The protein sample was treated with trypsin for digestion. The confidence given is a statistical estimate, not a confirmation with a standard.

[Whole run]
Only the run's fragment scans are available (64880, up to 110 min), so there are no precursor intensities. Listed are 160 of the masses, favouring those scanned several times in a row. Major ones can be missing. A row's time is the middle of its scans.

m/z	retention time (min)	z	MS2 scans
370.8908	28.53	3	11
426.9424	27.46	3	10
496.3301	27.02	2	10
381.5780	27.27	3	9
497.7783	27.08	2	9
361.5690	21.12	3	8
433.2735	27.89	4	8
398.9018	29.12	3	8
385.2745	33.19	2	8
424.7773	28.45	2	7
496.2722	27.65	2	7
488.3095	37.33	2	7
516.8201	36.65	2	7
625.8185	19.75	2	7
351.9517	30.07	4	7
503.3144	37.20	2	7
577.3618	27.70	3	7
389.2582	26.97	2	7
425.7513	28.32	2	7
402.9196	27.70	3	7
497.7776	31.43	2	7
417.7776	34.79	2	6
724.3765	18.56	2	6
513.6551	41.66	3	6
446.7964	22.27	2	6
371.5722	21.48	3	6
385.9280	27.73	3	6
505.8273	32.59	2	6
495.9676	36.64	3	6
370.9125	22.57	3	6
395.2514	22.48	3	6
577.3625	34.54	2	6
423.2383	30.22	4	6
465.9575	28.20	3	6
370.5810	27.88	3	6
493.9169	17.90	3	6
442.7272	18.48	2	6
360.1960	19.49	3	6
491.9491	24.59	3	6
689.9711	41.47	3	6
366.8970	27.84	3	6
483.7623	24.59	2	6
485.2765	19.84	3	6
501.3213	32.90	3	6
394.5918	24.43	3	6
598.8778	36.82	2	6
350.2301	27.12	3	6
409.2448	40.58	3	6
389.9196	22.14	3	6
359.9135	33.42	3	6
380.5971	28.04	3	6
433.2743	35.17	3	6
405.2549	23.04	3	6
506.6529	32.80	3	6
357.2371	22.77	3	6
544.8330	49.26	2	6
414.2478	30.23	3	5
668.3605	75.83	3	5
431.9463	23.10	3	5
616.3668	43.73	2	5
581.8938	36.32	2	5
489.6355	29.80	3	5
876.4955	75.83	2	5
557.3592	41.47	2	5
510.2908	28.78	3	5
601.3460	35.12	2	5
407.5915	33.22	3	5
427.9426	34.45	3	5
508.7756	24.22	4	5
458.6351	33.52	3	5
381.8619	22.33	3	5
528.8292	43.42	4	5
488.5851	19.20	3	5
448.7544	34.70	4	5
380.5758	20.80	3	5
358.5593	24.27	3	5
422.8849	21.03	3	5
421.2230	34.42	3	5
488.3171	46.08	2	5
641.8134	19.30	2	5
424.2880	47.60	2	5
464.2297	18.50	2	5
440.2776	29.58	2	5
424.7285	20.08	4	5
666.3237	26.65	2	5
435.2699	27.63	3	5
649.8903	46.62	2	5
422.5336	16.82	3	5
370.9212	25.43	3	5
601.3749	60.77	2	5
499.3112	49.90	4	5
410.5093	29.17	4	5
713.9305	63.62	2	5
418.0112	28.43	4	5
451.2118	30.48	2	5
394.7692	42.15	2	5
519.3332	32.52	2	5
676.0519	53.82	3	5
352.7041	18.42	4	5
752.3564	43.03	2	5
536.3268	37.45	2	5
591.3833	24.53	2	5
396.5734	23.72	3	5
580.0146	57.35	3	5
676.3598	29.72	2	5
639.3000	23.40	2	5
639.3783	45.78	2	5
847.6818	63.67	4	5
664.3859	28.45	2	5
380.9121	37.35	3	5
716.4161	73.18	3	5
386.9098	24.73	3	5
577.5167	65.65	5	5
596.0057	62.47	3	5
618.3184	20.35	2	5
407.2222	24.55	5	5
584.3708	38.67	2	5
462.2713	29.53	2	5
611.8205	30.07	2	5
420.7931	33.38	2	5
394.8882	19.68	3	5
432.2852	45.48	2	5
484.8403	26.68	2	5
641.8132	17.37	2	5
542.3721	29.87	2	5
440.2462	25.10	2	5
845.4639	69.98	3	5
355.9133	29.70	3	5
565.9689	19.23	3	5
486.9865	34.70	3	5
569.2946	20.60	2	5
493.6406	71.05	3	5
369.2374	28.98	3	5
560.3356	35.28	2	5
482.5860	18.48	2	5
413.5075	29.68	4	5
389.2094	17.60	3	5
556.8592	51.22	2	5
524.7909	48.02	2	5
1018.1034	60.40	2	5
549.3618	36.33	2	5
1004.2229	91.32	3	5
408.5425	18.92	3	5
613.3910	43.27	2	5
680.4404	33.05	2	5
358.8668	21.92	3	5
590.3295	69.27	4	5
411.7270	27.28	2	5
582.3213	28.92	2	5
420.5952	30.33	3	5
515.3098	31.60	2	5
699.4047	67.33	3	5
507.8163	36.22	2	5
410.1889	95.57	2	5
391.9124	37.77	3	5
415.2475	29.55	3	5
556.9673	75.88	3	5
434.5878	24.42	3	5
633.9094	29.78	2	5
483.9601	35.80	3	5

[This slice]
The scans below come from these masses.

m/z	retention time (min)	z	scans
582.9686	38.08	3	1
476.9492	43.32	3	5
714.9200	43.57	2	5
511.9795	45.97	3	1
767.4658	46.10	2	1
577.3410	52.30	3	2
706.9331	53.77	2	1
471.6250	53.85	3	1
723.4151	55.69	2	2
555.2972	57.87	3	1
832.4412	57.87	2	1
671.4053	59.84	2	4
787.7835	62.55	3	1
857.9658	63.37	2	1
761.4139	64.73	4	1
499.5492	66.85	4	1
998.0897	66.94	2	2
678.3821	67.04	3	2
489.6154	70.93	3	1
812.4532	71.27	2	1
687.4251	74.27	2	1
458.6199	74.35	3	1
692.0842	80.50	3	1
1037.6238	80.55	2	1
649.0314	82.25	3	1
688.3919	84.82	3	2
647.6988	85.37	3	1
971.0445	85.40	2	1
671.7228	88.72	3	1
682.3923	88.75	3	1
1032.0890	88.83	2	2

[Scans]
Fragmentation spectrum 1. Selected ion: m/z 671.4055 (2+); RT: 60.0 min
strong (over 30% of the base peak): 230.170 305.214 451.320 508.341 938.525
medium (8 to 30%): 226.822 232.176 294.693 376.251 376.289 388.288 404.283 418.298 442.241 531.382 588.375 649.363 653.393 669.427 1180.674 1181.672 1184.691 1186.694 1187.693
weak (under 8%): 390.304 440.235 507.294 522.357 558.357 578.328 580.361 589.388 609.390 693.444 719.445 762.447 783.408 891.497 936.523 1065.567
Ions assigned: 451.320 = y1 +K[+304.2071], 580.361 = y2 +E, 693.444 = y3 +L, 376.251 = b1 +[+304.2071]-A, 507.294 = b2 +M, 578.328 = b3 +A, 649.363 = b4 +A, 762.447 = b5 +L, 891.497 = b6 +E, 305.214 = whole tag
What it could be:
  [+304.2071]-AMAALEK[+304.2071], probability 99%

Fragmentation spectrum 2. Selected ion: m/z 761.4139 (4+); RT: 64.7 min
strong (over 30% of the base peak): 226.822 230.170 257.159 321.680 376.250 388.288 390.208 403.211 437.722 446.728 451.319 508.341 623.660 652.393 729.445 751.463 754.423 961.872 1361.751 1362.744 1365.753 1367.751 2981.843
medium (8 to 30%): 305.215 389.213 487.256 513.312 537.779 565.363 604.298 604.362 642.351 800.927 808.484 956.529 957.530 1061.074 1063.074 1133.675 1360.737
Ions assigned: 451.319 = y1 +K[+304.2071], 565.363 = y2 +N, 652.393 = y3 +S, 751.463 = y4 +V, 376.250 = b1 +[+304.2071]-A, 513.312 = b2 +H, 257.159 = b2^2+, 642.351 = b3 +E, 321.680 = b3^2+, 403.211 = b4^2+ +Y, 446.728 = b5^2+ +S, 604.298 = b8^2+ +VTD, 623.660 = b12^3+, 437.722 = b5-H2O^2+, 487.256 = b6-H2O^2+, 537.779 = b7-H2O^2+, 305.215 = whole tag
What it could be:
  [+304.2071]-AHEYSVTDGGDK[+304.2071]FYIVSNK[+304.2071], probability 99%

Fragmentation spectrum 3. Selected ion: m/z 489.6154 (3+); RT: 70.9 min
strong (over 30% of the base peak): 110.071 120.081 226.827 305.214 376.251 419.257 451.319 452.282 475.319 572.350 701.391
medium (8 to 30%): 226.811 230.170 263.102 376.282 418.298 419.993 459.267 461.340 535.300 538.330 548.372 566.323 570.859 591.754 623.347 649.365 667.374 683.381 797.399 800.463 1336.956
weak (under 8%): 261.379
Ions assigned: 459.267 = y4, 572.350 = y5 +L, 701.391 = y6 +E, 800.463 = y7 +V, 419.257 = b2 +[+304.2071]-GG, 566.323 = b3 +F, 667.374 = b4 +T, 683.381 = y6-H2O, 649.365 = b4-H2O, 538.330 = a3, 120.081 = imm. F, 305.214 = whole tag
What it could be:
  [+304.2071]-GGFTVELNGIR, probability 99%

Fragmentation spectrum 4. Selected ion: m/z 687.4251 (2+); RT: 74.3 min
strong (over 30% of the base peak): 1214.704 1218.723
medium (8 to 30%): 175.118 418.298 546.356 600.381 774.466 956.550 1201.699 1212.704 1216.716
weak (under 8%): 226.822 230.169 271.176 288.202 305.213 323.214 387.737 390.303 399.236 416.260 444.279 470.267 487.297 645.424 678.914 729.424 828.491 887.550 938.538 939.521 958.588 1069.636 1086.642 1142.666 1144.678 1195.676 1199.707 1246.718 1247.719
Ions assigned: 175.118 = y1 +R, 288.202 = y2 +L, 416.260 = y3 +Q, 487.297 = y4 +A, 600.381 = y5 +L, 729.424 = y6 +E, 828.491 = y7 +V, 956.550 = y8 +Q, 418.298 = b1 +[+304.2071]-L, 546.356 = b2 +Q, 645.424 = b3 +V, 774.466 = b4 +E, 887.550 = b5 +L, 958.588 = b6 +A, 1086.642 = b7 +Q, 271.176 = y2-NH3, 399.236 = y3-NH3, 470.267 = y4-NH3, 938.538 = y8-H2O, 939.521 = y8-NH3, 390.303 = a1, 678.914 = parent-NH3^2+, 305.213 = whole tag
What it could be:
  [+304.2071]-LQVELAQLR, probability 99%

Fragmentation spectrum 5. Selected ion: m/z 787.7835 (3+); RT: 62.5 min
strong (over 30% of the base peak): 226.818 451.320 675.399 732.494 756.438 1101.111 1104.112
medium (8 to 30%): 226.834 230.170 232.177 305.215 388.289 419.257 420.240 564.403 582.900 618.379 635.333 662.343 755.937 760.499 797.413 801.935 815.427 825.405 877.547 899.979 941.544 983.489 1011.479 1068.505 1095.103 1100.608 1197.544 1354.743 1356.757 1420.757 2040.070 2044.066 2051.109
Ions assigned: 451.320 = y1 +K[+304.2071], 564.403 = y2 +I, 732.494 = y4 +PA, 582.900 = y5^2+ +K[+304.2071], 419.257 = b1 +[+304.2071]-N, 662.343 = b3 +EN, 825.405 = b4 +Y, 1011.479 = b5 +W, 1068.505 = b6 +G, 1197.544 = b7 +E, 815.427 = b8^2+ +K[+304.2071], 797.413 = a4, 983.489 = a5, 305.215 = whole tag
What it could be:
  [+304.2071]-NENYWGEK[+304.2071]PAIK[+304.2071], probability 99%

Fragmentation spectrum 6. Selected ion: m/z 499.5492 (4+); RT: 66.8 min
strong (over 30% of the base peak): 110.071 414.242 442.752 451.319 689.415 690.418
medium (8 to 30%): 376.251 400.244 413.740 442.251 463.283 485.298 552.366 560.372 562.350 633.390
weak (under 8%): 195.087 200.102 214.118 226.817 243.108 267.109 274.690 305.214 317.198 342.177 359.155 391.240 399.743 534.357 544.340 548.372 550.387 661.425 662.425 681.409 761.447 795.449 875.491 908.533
Ions assigned: 451.319 = y1 +K[+304.2071], 552.366 = y2 +T, 681.409 = y3 +E, 795.449 = y4 +N, 908.533 = y5 +L, 376.251 = b1 +[+304.2071]-A, 463.283 = b2 +S, 562.350 = b3 +V, 633.390 = b4 +A, 761.447 = b5 +Q, 875.491 = b6 +N, 544.340 = b3-H2O, 534.357 = a3, 342.177 = internal QNV, 305.214 = whole tag
What it could be:
  [+304.2071]-ASVAQNVILNETK[+304.2071], probability 99%

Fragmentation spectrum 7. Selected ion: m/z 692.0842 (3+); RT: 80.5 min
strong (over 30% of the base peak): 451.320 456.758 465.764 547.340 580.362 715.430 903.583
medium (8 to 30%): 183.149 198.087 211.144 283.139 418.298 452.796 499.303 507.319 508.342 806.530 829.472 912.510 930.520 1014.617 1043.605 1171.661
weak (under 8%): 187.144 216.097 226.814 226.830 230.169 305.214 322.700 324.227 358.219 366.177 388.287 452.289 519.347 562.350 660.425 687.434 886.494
Ions assigned: 451.320 = y1 +K[+304.2071], 580.362 = y2 +E, 806.530 = y4 +IL, 903.583 = y5 +P, 418.298 = b1 +[+304.2071]-L, 547.340 = b2 +E, 715.430 = b4 +PA, 829.472 = b5 +N, 930.520 = b6 +T, 1043.605 = b7 +L, 1171.661 = b8 +Q, 562.350 = y2-H2O, 1014.617 = y6-NH3, 507.319 = y6-H2O^2+, 912.510 = b6-H2O, 519.347 = a2, 687.434 = a4, 183.149 = internal PI-CO, 198.087 = internal NT-H2O, 211.144 = internal PI, 216.097 = internal NT, 283.139 = internal PAN, 324.227 = internal PIL, 452.289 = internal LQPI, 305.214 = whole tag
What it could be:
  [+304.2071]-LEPANTLQPILEK[+304.2071], probability 99%

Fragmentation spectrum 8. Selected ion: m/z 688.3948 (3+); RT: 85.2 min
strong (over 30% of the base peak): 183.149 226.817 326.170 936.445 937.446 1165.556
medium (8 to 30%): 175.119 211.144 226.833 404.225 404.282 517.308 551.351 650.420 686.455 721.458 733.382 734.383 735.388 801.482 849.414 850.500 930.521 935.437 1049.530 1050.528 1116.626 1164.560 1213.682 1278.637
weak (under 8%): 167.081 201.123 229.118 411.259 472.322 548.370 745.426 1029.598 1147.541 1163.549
Ions assigned: 175.119 = y1 +R, 472.322 = y4 +AIL, 686.455 = y6 +TI, 801.482 = y7 +D, 930.521 = y8 +E, 1029.598 = y9 +V, 1116.626 = y10 +S, 1213.682 = y11 +P, 404.282 = b1 +[+304.2071]-V, 551.351 = b2 +F, 650.420 = b3 +V, 721.458 = b4 +A, 850.500 = b5 +E
What it could be:
  [+304.2071]-VFVAEPSVEDTIAILR, probability 99%

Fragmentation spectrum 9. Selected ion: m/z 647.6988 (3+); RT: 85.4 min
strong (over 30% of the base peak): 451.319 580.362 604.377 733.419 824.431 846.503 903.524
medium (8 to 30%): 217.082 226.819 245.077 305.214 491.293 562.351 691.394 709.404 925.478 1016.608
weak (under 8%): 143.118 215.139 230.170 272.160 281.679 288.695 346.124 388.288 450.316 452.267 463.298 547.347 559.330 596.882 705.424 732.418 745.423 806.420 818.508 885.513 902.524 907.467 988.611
Ions assigned: 451.319 = y1 +K[+304.2071], 580.362 = y2 +E, 709.404 = y3 +E, 824.431 = y4 +D, 925.478 = y5 +T, 491.293 = b1 +[+304.2071]-W, 604.377 = b2 +L, 733.419 = b3 +E, 846.503 = b4 +L, 903.524 = b5 +G, 1016.608 = b6 +L, 562.351 = y2-H2O, 281.679 = y2-H2O^2+, 691.394 = y3-H2O, 806.420 = y4-H2O, 907.467 = y5-H2O, 885.513 = b5-H2O, 463.298 = a1, 705.424 = a3, 818.508 = a4, 988.611 = a6, 215.139 = internal LT, 217.082 = internal TD, 245.077 = internal DE, 272.160 = internal GLT, 346.124 = internal TDE, 305.214 = whole tag
What it could be:
  [+304.2071]-WLELGLTDEEK[+304.2071], probability 99%

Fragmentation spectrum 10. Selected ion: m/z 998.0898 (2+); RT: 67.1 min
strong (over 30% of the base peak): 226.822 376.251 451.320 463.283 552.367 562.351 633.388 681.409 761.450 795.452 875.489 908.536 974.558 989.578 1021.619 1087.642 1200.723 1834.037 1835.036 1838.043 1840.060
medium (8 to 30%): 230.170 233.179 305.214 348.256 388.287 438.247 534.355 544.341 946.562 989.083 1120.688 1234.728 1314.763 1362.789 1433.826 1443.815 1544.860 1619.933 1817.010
The same neutral mass as scan 6, at another charge and at about the same time. Shared peaks include scan 6's b4, b5, b6, y1, y2, y3, y4 and y5.
Ions assigned: 451.320 = y1 +K[+304.2071], 552.367 = y2 +T, 681.409 = y3 +E, 795.452 = y4 +N, 908.536 = y5 +L, 1021.619 = y6 +I, 1120.688 = y7 +V, 1234.728 = y8 +N, 1362.789 = y9 +Q, 1433.826 = y10 +A, 1619.933 = y12 +SV, 376.251 = b1 +[+304.2071]-A, 463.283 = b2 +S, 562.351 = b3 +V, 633.388 = b4 +A, 761.450 = b5 +Q, 875.489 = b6 +N, 974.558 = b7 +V, 1087.642 = b8 +I, 1200.723 = b9 +L, 1314.763 = b10 +N, 1443.815 = b11 +E, 1544.860 = b12 +T, 544.341 = b3-H2O, 348.256 = a1, 534.355 = a3, 946.562 = a7, 989.083 = parent-H2O^2+, 989.578 = parent-NH3^2+, 305.214 = whole tag
What it could be:
  [+304.2071]-ASVAQNVILNETK[+304.2071], probability 99%

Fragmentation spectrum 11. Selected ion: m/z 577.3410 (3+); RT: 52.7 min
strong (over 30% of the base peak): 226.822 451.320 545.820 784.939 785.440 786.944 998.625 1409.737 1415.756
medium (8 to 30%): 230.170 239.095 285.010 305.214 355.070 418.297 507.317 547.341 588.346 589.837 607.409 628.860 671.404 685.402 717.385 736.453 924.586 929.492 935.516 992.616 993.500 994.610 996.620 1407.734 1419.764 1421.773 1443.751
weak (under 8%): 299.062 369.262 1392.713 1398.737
Ions assigned: 588.346 = y6, 717.385 = y7 +E, 993.500 = y9 +FE, 369.262 = b1^2+ +[+304.2071]-K[+304.2071], 507.317 = b3^2+ +FE, 628.860 = b6^2+ +EGG, 685.402 = b7^2+ +L, 305.214 = whole tag
What it could be:
  [+304.2071]-K[+304.2071]FEEGGLVSR, probability 99%

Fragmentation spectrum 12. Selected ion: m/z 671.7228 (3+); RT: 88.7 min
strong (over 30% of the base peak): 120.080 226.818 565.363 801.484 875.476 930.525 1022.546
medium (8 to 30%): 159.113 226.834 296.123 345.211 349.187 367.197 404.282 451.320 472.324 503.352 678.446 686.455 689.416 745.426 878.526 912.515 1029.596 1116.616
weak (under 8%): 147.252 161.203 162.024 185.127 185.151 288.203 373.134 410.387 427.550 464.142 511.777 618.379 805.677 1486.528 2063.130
Ions assigned: 451.320 = y1 +K[+304.2071], 565.363 = y2 +N, 678.446 = y3 +L, 878.526 = y5 +AE, 404.282 = b1 +[+304.2071]-V, 503.352 = b2 +V, 618.379 = b3 +N[+0.9840], 689.416 = b4 +A, 875.476 = b6 +AD, 1022.546 = b7 +F, 185.127 = internal LA, 373.134 = internal N[+0.9840]AAD, 120.080 = imm. F
What it could be:
  [+304.2071]-VVN[+0.9840]AADFLAELNK[+304.2071], probability 99%

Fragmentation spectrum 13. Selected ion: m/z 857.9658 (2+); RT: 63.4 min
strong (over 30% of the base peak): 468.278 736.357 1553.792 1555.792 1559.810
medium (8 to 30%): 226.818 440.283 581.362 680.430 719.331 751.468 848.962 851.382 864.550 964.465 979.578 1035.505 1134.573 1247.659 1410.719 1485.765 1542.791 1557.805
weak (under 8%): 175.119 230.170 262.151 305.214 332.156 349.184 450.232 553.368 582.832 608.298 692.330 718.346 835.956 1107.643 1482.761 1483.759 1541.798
Ions assigned: 175.119 = y1 +R, 262.151 = y2 +S, 349.184 = y3 +S, 450.232 = y4 +T, 608.298 = y6 +GT, 736.357 = y7 +Q, 851.382 = y8 +D, 964.465 = y9 +L, 1035.505 = y10 +A, 1134.573 = y11 +V, 1247.659 = y12 +I, 468.278 = b1 +[+304.2071]-Y, 581.362 = b2 +I, 680.430 = b3 +V, 751.468 = b4 +A, 864.550 = b5 +L, 979.578 = b6 +D, 1107.643 = b7 +Q, 332.156 = y3-NH3, 718.346 = y7-H2O, 719.331 = y7-NH3, 440.283 = a1, 553.368 = a2, 848.962 = parent-H2O^2+, 305.214 = whole tag
What it could be:
  [+304.2071]-YIVALDQGTTSSR, probability 99%

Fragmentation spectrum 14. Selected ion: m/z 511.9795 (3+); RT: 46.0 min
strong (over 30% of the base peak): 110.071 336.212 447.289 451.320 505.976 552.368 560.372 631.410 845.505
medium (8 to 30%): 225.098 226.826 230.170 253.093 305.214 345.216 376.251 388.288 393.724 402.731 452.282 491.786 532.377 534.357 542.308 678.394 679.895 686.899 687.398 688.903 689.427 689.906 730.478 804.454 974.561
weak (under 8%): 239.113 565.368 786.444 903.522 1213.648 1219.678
Ions assigned: 451.320 = y1 +K[+304.2071], 552.368 = y2 +T, 689.427 = y3 +H, 345.216 = y3^2+, 804.454 = y4 +D, 402.731 = y4^2+, 903.522 = y5 +V, 974.561 = y6 +A, 376.251 = b1 +[+304.2071]-A, 447.289 = b2 +A, 560.372 = b3 +L, 631.410 = b4 +A, 730.478 = b5 +V, 845.505 = b6 +D, 491.786 = b7^2+ +H, 542.308 = b8^2+ +T, 534.357 = y2-H2O, 336.212 = y3-H2O^2+, 786.444 = y4-H2O, 393.724 = y4-H2O^2+, 532.377 = a3, 505.976 = parent-H2O^3+, 225.098 = internal DH-CO, 239.113 = internal HT, 253.093 = internal DH, 110.071 = imm. H, 305.214 = whole tag
What it could be:
  [+304.2071]-AALAVDHTK[+304.2071], probability 99%

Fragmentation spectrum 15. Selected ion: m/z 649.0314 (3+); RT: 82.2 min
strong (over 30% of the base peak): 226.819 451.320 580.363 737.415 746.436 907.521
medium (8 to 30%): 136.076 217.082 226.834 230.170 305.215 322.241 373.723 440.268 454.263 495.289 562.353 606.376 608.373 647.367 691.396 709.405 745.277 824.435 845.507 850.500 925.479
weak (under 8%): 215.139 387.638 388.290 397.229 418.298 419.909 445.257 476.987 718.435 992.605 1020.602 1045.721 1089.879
Compared with scan 9, this peptide measures about 4.00 Da heavier. Recurring here: scan 9's y1, y2, y3, y4 and y5. Shifted by that mass: scan 9's b1 to 495.289, b2 to 608.373, b3 to 737.415, b4 to 850.500, b5 to 907.521.
Ions assigned: 451.320 = y1 +K[+304.2071], 580.363 = y2 +E, 709.405 = y3 +E, 824.435 = y4 +D, 925.479 = y5 +T, 495.289 = b1 +[+304.2071]-W[+3.9949], 608.373 = b2 +L, 737.415 = b3 +E, 850.500 = b4 +L, 907.521 = b5 +G, 1020.602 = b6 +L, 562.353 = y2-H2O, 691.396 = y3-H2O, 992.605 = a6, 215.139 = internal LT, 217.082 = internal TD, 305.215 = whole tag
What it could be:
  [+304.2071]-W[+3.9949]LELGLTDEEK[+304.2071], probability 90%

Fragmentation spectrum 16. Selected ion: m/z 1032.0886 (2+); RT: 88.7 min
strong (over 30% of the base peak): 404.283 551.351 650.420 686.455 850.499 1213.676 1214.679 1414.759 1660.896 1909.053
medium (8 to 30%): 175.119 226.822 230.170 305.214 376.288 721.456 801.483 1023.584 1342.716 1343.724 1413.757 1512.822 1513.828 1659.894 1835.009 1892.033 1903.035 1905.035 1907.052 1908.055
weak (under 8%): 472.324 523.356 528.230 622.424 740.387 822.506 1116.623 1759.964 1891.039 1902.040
The same neutral mass as scan 8, at another charge, but 3 min later. The peaks in common include scan 8's b4, b5, y1, y4, y6, y7, y10 and y11.
Ions assigned: 175.119 = y1 +R, 472.324 = y4 +AIL, 686.455 = y6 +TI, 801.483 = y7 +D, 1116.623 = y10 +SVE, 1213.676 = y11 +P, 1342.716 = y12 +E, 1413.757 = y13 +A, 1512.822 = y14 +V, 1659.894 = y15 +F, 404.283 = b1 +[+304.2071]-V, 551.351 = b2 +F, 650.420 = b3 +V, 721.456 = b4 +A, 850.499 = b5 +E, 376.288 = a1, 523.356 = a2, 622.424 = a3, 822.506 = a5, 1023.584 = parent-NH3^2+, 528.230 = internal PSVED, 305.214 = whole tag, 1214.679 = y11 isotope, 1343.724 = y12 isotope
What it could be:
  [+304.2071]-VFVAEPSVEDTIAILR, probability 99%

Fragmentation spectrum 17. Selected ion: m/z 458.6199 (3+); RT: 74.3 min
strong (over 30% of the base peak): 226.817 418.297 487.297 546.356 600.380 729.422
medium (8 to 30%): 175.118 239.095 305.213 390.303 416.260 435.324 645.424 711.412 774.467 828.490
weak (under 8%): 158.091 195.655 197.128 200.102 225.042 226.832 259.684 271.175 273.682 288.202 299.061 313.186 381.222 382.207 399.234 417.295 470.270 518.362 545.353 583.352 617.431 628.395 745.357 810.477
The same neutral mass as scan 4, at another charge and at about the same time. The peaks in common include scan 4's b4, y1, y2, y3, y4, y5, y6 and y7.
Ions assigned: 175.118 = y1 +R, 288.202 = y2 +L, 416.260 = y3 +Q, 487.297 = y4 +A, 600.380 = y5 +L, 729.422 = y6 +E, 828.490 = y7 +V, 418.297 = b1 +[+304.2071]-L, 546.356 = b2 +Q, 645.424 = b3 +V, 774.467 = b4 +E, 158.091 = y1-NH3, 271.175 = y2-NH3, 399.234 = y3-NH3, 470.270 = y4-NH3, 583.352 = y5-NH3, 711.412 = y6-H2O, 810.477 = y7-H2O, 628.395 = b3-NH3, 390.303 = a1, 518.362 = a2, 617.431 = a3, 200.102 = internal AQ, 313.186 = internal LAQ, 305.213 = whole tag
What it could be:
  [+304.2071]-LQVELAQLR, probability 99%

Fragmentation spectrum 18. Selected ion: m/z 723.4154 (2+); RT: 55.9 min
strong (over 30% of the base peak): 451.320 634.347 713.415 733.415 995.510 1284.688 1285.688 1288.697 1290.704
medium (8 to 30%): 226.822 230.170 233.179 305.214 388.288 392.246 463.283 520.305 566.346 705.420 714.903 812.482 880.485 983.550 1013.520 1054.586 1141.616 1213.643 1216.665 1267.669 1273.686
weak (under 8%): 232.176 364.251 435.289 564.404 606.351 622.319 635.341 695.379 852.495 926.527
Ions assigned: 451.320 = y1 +K[+304.2071], 566.346 = y2 +D, 713.415 = y3 +F, 812.482 = y4 +V, 926.527 = y5 +N, 983.550 = y6 +G, 1054.586 = y7 +A, 392.246 = b1 +[+304.2071]-S, 463.283 = b2 +A, 520.305 = b3 +G, 634.347 = b4 +N, 733.415 = b5 +V, 880.485 = b6 +F, 995.510 = b7 +D, 364.251 = a1, 435.289 = a2, 606.351 = a4, 705.420 = a5, 852.495 = a6, 714.903 = parent-NH3^2+, 305.214 = whole tag
What it could be:
  [+304.2071]-SAGNVFDK[+304.2071], probability 99%

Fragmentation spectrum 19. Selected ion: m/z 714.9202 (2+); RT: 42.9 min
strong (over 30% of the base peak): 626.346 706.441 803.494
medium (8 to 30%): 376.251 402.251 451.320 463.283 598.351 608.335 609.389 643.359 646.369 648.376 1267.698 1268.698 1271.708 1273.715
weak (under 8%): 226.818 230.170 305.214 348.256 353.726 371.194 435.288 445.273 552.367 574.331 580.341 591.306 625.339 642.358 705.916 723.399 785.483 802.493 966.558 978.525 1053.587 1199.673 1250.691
Ions assigned: 451.320 = y1 +K[+304.2071], 552.367 = y2 +T, 609.389 = y3 +G, 706.441 = y4 +P, 353.726 = y4^2+, 803.494 = y5 +P, 402.251 = y5^2+, 966.558 = y6 +Y, 1053.587 = y7 +S, 376.251 = b1 +[+304.2071]-A, 463.283 = b2 +S, 626.346 = b3 +Y, 723.399 = b4 +P, 978.525 = b7 +PGT, 785.483 = y5-H2O, 445.273 = b2-H2O, 608.335 = b3-H2O, 348.256 = a1, 435.288 = a2, 598.351 = a3, 705.916 = parent-H2O^2+, 305.214 = whole tag
What it could be:
  [+304.2071]-ASYPPGTK[+304.2071], probability 99%

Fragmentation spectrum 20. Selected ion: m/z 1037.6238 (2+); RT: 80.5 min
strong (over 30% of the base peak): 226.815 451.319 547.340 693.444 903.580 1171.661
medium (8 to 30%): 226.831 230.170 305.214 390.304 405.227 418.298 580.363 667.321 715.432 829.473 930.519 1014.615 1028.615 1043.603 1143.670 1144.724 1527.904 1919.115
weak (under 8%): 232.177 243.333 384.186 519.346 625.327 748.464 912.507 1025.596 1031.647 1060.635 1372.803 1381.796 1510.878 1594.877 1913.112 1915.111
Same neutral mass as scan 7, at another charge and at about the same time. Shared peaks include that scan's b4, b5, b6, b7, b8, y1, y2 and y5.
Ions assigned: 451.319 = y1 +K[+304.2071], 580.363 = y2 +E, 693.444 = y3 +L, 903.580 = y5 +PI, 1031.647 = y6 +Q, 1144.724 = y7 +L, 1527.904 = y11, 418.298 = b1 +[+304.2071]-L, 547.340 = b2 +E, 715.432 = b4 +PA, 829.473 = b5 +N, 930.519 = b6 +T, 1043.603 = b7 +L, 1171.661 = b8 +Q, 1381.796 = b10 +PI, 1014.615 = y6-NH3, 1510.878 = y11-NH3, 912.507 = b6-H2O, 1025.596 = b7-H2O, 390.304 = a1, 519.346 = a2, 1143.670 = a8, 1028.615 = parent-H2O^2+, 384.186 = internal PANT, 625.327 = internal PANTLQ, 305.214 = whole tag
What it could be:
  [+304.2071]-LEPANTLQPILEK[+304.2071], probability 99%

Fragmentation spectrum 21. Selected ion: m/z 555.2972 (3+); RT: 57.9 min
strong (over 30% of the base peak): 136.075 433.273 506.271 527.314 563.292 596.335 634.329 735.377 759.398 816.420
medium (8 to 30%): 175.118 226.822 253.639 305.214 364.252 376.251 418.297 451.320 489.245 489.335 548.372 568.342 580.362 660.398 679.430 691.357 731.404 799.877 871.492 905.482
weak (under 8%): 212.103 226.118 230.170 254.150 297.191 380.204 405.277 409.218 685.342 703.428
Ions assigned: 175.118 = y1 +R, 409.218 = y3 +AY, 506.271 = y4 +P, 253.639 = y4^2+, 563.292 = y5 +G, 634.329 = y6 +A, 735.377 = y7 +T, 905.482 = y9 +GI, 433.273 = b1 +[+304.2071]-Q, 596.335 = b2 +Y, 759.398 = b3 +Y, 816.420 = b4 +G, 489.245 = y4-NH3, 405.277 = a1, 568.342 = a2, 731.404 = a3, 226.118 = internal AGP, 136.075 = imm. Y, 305.214 = whole tag
What it could be:
  [+304.2071]-QYYGITAGPAYR, probability 85%
  [+304.2071]-QYYGLTAGPAYR, probability 15%
The sequence fits with Ile and with Leu.

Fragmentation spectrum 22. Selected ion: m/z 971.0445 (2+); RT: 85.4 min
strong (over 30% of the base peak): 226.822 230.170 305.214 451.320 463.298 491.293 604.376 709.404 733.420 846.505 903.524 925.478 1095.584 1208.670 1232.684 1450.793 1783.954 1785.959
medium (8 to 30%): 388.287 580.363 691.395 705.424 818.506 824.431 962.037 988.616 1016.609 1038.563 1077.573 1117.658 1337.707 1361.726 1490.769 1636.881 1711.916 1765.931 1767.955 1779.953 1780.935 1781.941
The same neutral mass as scan 9, in a different charge state and at about the same time. Recurring here: that scan's b4, b5, b6, y1, y2, y3, y4 and y5.
Ions assigned: 451.320 = y1 +K[+304.2071], 580.363 = y2 +E, 709.404 = y3 +E, 824.431 = y4 +D, 925.478 = y5 +T, 1038.563 = y6 +L, 1095.584 = y7 +G, 1208.670 = y8 +L, 1337.707 = y9 +E, 1450.793 = y10 +L, 491.293 = b1 +[+304.2071]-W, 604.376 = b2 +L, 733.420 = b3 +E, 846.505 = b4 +L, 903.524 = b5 +G, 1016.609 = b6 +L, 1117.658 = b7 +T, 1232.684 = b8 +D, 1361.726 = b9 +E, 1490.769 = b10 +E, 691.395 = y3-H2O, 1077.573 = y7-H2O, 463.298 = a1, 705.424 = a3, 818.506 = a4, 988.616 = a6, 962.037 = parent-H2O^2+, 305.214 = whole tag
What it could be:
  [+304.2071]-WLELGLTDEEK[+304.2071], probability 99%

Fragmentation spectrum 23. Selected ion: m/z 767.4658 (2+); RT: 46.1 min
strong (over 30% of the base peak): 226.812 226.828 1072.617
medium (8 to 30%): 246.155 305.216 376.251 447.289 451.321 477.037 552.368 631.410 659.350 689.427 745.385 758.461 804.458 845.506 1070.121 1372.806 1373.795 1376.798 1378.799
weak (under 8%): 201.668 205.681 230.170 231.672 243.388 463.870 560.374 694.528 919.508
The same neutral mass as scan 14, at another charge and at about the same time. Shared peaks include scan 14's b2, b3, b4, b6, y1, y2, y3 and y4.
Ions assigned: 451.321 = y1 +K[+304.2071], 552.368 = y2 +T, 689.427 = y3 +H, 804.458 = y4 +D, 376.251 = b1 +[+304.2071]-A, 447.289 = b2 +A, 560.374 = b3 +L, 631.410 = b4 +A, 845.506 = b6 +VD, 758.461 = parent-H2O^2+, 305.216 = whole tag
What it could be:
  [+304.2071]-AALAVDHTK[+304.2071], probability 99%

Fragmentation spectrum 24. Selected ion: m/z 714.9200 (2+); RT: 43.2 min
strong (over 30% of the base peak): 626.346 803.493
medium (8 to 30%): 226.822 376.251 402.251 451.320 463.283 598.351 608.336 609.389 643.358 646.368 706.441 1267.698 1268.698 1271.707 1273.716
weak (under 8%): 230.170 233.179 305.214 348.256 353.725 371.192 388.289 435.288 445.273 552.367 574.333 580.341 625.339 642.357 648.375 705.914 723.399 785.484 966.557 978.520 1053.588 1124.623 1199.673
Same precursor as scan 19 and at about the same time. Shared peaks include that scan's y2, y3, y4, y4^2+, y5, y5^2+, y6 and y7.
Ions assigned: 451.320 = y1 +K[+304.2071], 552.367 = y2 +T, 609.389 = y3 +G, 706.441 = y4 +P, 353.725 = y4^2+, 803.493 = y5 +P, 402.251 = y5^2+, 966.557 = y6 +Y, 1053.588 = y7 +S, 376.251 = b1 +[+304.2071]-A, 463.283 = b2 +S, 626.346 = b3 +Y, 723.399 = b4 +P, 978.520 = b7 +PGT, 785.484 = y5-H2O, 445.273 = b2-H2O, 608.336 = b3-H2O, 348.256 = a1, 435.288 = a2, 598.351 = a3, 705.914 = parent-H2O^2+, 305.214 = whole tag
What it could be:
  [+304.2071]-ASYPPGTK[+304.2071], probability 99%

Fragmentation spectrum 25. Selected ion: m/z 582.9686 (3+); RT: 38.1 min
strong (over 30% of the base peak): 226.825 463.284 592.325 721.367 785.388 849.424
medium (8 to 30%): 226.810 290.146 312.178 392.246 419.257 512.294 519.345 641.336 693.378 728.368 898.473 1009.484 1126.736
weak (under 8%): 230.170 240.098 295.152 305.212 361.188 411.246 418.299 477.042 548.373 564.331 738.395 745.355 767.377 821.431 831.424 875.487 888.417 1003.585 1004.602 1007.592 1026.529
Ions assigned: 312.178 = y2 +HR, 411.246 = y3 +V, 512.294 = y4 +T, 641.336 = y5 +E, 728.368 = y6 +S, 785.388 = y7 +G, 898.473 = y8 +L, 1026.529 = y9 +Q, 392.246 = b1 +[+304.2071]-S, 463.284 = b2 +A, 592.325 = b3 +E, 721.367 = b4 +E, 849.424 = b5 +Q, 295.152 = y2-NH3, 767.377 = y7-H2O, 564.331 = a3, 821.431 = a5, 305.212 = whole tag
What it could be:
  [+304.2071]-SAEEQLGSETVHR, probability 99%

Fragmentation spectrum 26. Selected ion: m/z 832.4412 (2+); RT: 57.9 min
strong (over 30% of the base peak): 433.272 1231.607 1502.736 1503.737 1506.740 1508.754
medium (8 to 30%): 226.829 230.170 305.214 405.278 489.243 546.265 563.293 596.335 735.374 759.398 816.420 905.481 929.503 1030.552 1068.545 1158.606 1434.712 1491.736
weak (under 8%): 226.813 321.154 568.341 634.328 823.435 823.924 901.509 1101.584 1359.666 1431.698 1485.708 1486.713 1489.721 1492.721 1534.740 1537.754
Same neutral mass as scan 21, in a different charge state and at about the same time. Shared peaks include that scan's b1, b2, b3, b4, y5, y6, y7 and y9.
Ions assigned: 563.293 = y5, 634.328 = y6 +A, 735.374 = y7 +T, 905.481 = y9 +GI, 1068.545 = y10 +Y, 1231.607 = y11 +Y, 433.272 = b1 +[+304.2071]-Q, 596.335 = b2 +Y, 759.398 = b3 +Y, 816.420 = b4 +G, 929.503 = b5 +I, 1030.552 = b6 +T, 1101.584 = b7 +A, 1158.606 = b8 +G, 321.154 = y2-NH3, 489.243 = y4-NH3, 546.265 = y5-NH3, 405.278 = a1, 568.341 = a2, 901.509 = a5, 823.435 = parent-H2O^2+, 823.924 = parent-NH3^2+, 305.214 = whole tag
What it could be:
  [+304.2071]-QYYGITAGPAYR, probability 85%
  [+304.2071]-QYYGLTAGPAYR, probability 15%
The sequence fits with Ile and with Leu.

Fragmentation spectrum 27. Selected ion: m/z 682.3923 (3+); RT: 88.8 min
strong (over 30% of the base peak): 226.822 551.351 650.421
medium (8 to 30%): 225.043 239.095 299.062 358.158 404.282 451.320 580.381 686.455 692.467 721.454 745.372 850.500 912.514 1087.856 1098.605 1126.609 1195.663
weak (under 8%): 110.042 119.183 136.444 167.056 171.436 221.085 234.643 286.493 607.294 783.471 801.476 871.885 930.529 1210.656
Ions assigned: -
What it could be: unassigned

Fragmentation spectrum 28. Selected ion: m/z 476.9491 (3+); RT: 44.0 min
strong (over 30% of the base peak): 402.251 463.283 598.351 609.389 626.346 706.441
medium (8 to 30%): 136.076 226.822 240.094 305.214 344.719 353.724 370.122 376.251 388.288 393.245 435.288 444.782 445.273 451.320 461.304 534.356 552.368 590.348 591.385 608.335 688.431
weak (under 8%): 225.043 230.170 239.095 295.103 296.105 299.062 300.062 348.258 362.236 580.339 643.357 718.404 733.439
Same neutral mass as scan 24, in a different charge state. Recurring here: that scan's b2, b3, y1, y2, y3, y4, y4^2+ and y5^2+.
Ions assigned: 451.320 = y1 +K[+304.2071], 552.368 = y2 +T, 609.389 = y3 +G, 706.441 = y4 +P, 353.724 = y4^2+, 402.251 = y5^2+ +P, 376.251 = b1 +[+304.2071]-A, 463.283 = b2 +S, 626.346 = b3 +Y, 534.356 = y2-H2O, 688.431 = y4-H2O, 344.719 = y4-H2O^2+, 393.245 = y5-H2O^2+, 445.273 = b2-H2O, 608.335 = b3-H2O, 348.258 = a1, 435.288 = a2, 598.351 = a3, 136.076 = imm. Y, 305.214 = whole tag
What it could be:
  [+304.2071]-ASYPPGTK[+304.2071], probability 99%

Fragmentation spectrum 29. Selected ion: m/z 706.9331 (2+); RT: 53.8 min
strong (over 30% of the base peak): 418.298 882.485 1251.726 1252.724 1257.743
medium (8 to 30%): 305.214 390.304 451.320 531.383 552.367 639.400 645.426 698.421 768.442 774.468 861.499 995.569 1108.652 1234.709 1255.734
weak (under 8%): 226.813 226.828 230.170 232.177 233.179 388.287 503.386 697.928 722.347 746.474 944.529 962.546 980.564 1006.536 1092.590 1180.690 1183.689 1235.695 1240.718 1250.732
Ions assigned: 451.320 = y1 +K[+304.2071], 552.367 = y2 +T, 639.400 = y3 +S, 768.442 = y4 +E, 882.485 = y5 +N, 995.569 = y6 +I, 418.298 = b1 +[+304.2071]-L, 531.383 = b2 +I, 645.426 = b3 +N, 774.468 = b4 +E, 861.499 = b5 +S, 962.546 = b6 +T, 944.529 = b6-H2O, 390.304 = a1, 503.386 = a2, 746.474 = a4, 697.928 = parent-H2O^2+, 698.421 = parent-NH3^2+, 305.214 = whole tag
What it could be:
  [+304.2071]-LINESTK[+304.2071], probability 99%

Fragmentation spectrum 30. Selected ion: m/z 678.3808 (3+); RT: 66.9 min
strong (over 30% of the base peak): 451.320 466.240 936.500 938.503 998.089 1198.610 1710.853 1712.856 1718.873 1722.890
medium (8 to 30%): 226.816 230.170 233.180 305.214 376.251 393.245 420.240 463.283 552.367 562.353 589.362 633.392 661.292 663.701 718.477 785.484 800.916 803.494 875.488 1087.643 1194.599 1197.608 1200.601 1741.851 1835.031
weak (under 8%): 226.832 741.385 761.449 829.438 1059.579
Against scan 6, the neutral mass is about 37.95 Da heavier. Shared peaks include that scan's b1, b2, b3, b4, b5, b6, y1 and y2.
Ions assigned: 451.320 = y1 +K[+304.2071], 552.367 = y2 +T, 1059.579 = y6, 829.438 = y12^2+, 376.251 = b1 +[+304.2071]-A, 463.283 = b2 +S, 562.353 = b3 +V, 633.392 = b4 +A, 761.449 = b5 +Q, 875.488 = b6 +N, 1087.643 = b8 +VI, 305.214 = whole tag
What it could be:
  [+304.2071]-ASVAQNVILNETK[+304.2071] with a potassium ion in place of a proton (+37.956 Da); the site is not settled, probability 90%

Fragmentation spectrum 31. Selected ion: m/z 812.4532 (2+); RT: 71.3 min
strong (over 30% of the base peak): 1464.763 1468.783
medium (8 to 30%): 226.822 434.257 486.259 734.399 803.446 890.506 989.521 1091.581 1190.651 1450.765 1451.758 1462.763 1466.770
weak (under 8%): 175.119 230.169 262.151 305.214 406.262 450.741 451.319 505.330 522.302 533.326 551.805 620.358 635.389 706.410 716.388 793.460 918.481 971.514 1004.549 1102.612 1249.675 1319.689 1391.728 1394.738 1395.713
Ions assigned: 175.119 = y1 +R, 262.151 = y2 +S, 522.302 = y4 +FL, 635.389 = y5 +I, 793.460 = y7 +SA, 890.506 = y8 +P, 1004.549 = y9 +N, 1091.581 = y10 +S, 1190.651 = y11 +V, 434.257 = b1 +[+304.2071]-E, 533.326 = b2 +V, 620.358 = b3 +S, 734.399 = b4 +N, 918.481 = b6 +PS, 989.521 = b7 +A, 1102.612 = b8 +I, 1249.675 = b9 +F, 716.388 = b4-H2O, 971.514 = b7-H2O, 406.262 = a1, 505.330 = a2, 803.446 = parent-H2O^2+, 305.214 = whole tag
What it could be:
  [+304.2071]-EVSNPSAIFLSR, probability 99%

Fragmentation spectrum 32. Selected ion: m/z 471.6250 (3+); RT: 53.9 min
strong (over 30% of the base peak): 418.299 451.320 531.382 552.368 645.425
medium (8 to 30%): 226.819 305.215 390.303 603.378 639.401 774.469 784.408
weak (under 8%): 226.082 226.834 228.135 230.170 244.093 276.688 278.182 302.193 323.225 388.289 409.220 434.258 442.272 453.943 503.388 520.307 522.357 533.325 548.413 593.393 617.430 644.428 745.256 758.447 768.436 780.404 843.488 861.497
Same neutral mass as scan 29, in a different charge state and at about the same time. Recurring here: that scan's b2, b3, b4, b5, y1, y2, y3 and y4.
Ions assigned: 451.320 = y1 +K[+304.2071], 552.368 = y2 +T, 276.688 = y2^2+, 639.401 = y3 +S, 768.436 = y4 +E, 418.299 = b1 +[+304.2071]-L, 531.382 = b2 +I, 645.425 = b3 +N, 774.469 = b4 +E, 861.497 = b5 +S, 843.488 = b5-H2O, 390.303 = a1, 503.388 = a2, 617.430 = a3, 226.082 = internal NE-H2O, 228.135 = internal IN, 244.093 = internal NE, 305.215 = whole tag
What it could be:
  [+304.2071]-LINESTK[+304.2071], probability 99%

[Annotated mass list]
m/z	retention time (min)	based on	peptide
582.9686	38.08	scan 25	[+304.2071]-SAEEQLGSETVHR
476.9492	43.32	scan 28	[+304.2071]-ASYPPGTK[+304.2071]
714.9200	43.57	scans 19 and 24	[+304.2071]-ASYPPGTK[+304.2071]
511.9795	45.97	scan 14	[+304.2071]-AALAVDHTK[+304.2071]
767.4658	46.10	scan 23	[+304.2071]-AALAVDHTK[+304.2071]
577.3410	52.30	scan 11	[+304.2071]-K[+304.2071]FEEGGLVSR
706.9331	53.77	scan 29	[+304.2071]-LINESTK[+304.2071]
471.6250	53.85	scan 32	[+304.2071]-LINESTK[+304.2071]
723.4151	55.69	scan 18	[+304.2071]-SAGNVFDK[+304.2071]
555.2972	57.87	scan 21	[+304.2071]-QYYGITAGPAYR
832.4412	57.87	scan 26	[+304.2071]-QYYGITAGPAYR
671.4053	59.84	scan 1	[+304.2071]-AMAALEK[+304.2071]
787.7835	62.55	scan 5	[+304.2071]-NENYWGEK[+304.2071]PAIK[+304.2071]
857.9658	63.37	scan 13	[+304.2071]-YIVALDQGTTSSR
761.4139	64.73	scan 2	[+304.2071]-AHEYSVTDGGDK[+304.2071]FYIVSNK[+304.2071]
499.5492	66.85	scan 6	[+304.2071]-ASVAQNVILNETK[+304.2071]
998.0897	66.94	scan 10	[+304.2071]-ASVAQNVILNETK[+304.2071]
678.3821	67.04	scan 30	[+304.2071]-ASVAQNVILNETK[+304.2071] and a potassium ion in place of a proton (+37.956 Da), position not fixed by the fragments
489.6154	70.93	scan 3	[+304.2071]-GGFTVELNGIR
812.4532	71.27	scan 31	[+304.2071]-EVSNPSAIFLSR
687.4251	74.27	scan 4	[+304.2071]-LQVELAQLR
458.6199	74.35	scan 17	[+304.2071]-LQVELAQLR
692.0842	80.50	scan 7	[+304.2071]-LEPANTLQPILEK[+304.2071]
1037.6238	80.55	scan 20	[+304.2071]-LEPANTLQPILEK[+304.2071]
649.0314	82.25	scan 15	[+304.2071]-W[+3.9949]LELGLTDEEK[+304.2071]
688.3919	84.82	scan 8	[+304.2071]-VFVAEPSVEDTIAILR
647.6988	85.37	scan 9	[+304.2071]-WLELGLTDEEK[+304.2071]
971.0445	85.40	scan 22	[+304.2071]-WLELGLTDEEK[+304.2071]
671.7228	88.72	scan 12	[+304.2071]-VVN[+0.9840]AADFLAELNK[+304.2071]
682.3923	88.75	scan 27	unknown
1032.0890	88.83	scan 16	[+304.2071]-VFVAEPSVEDTIAILR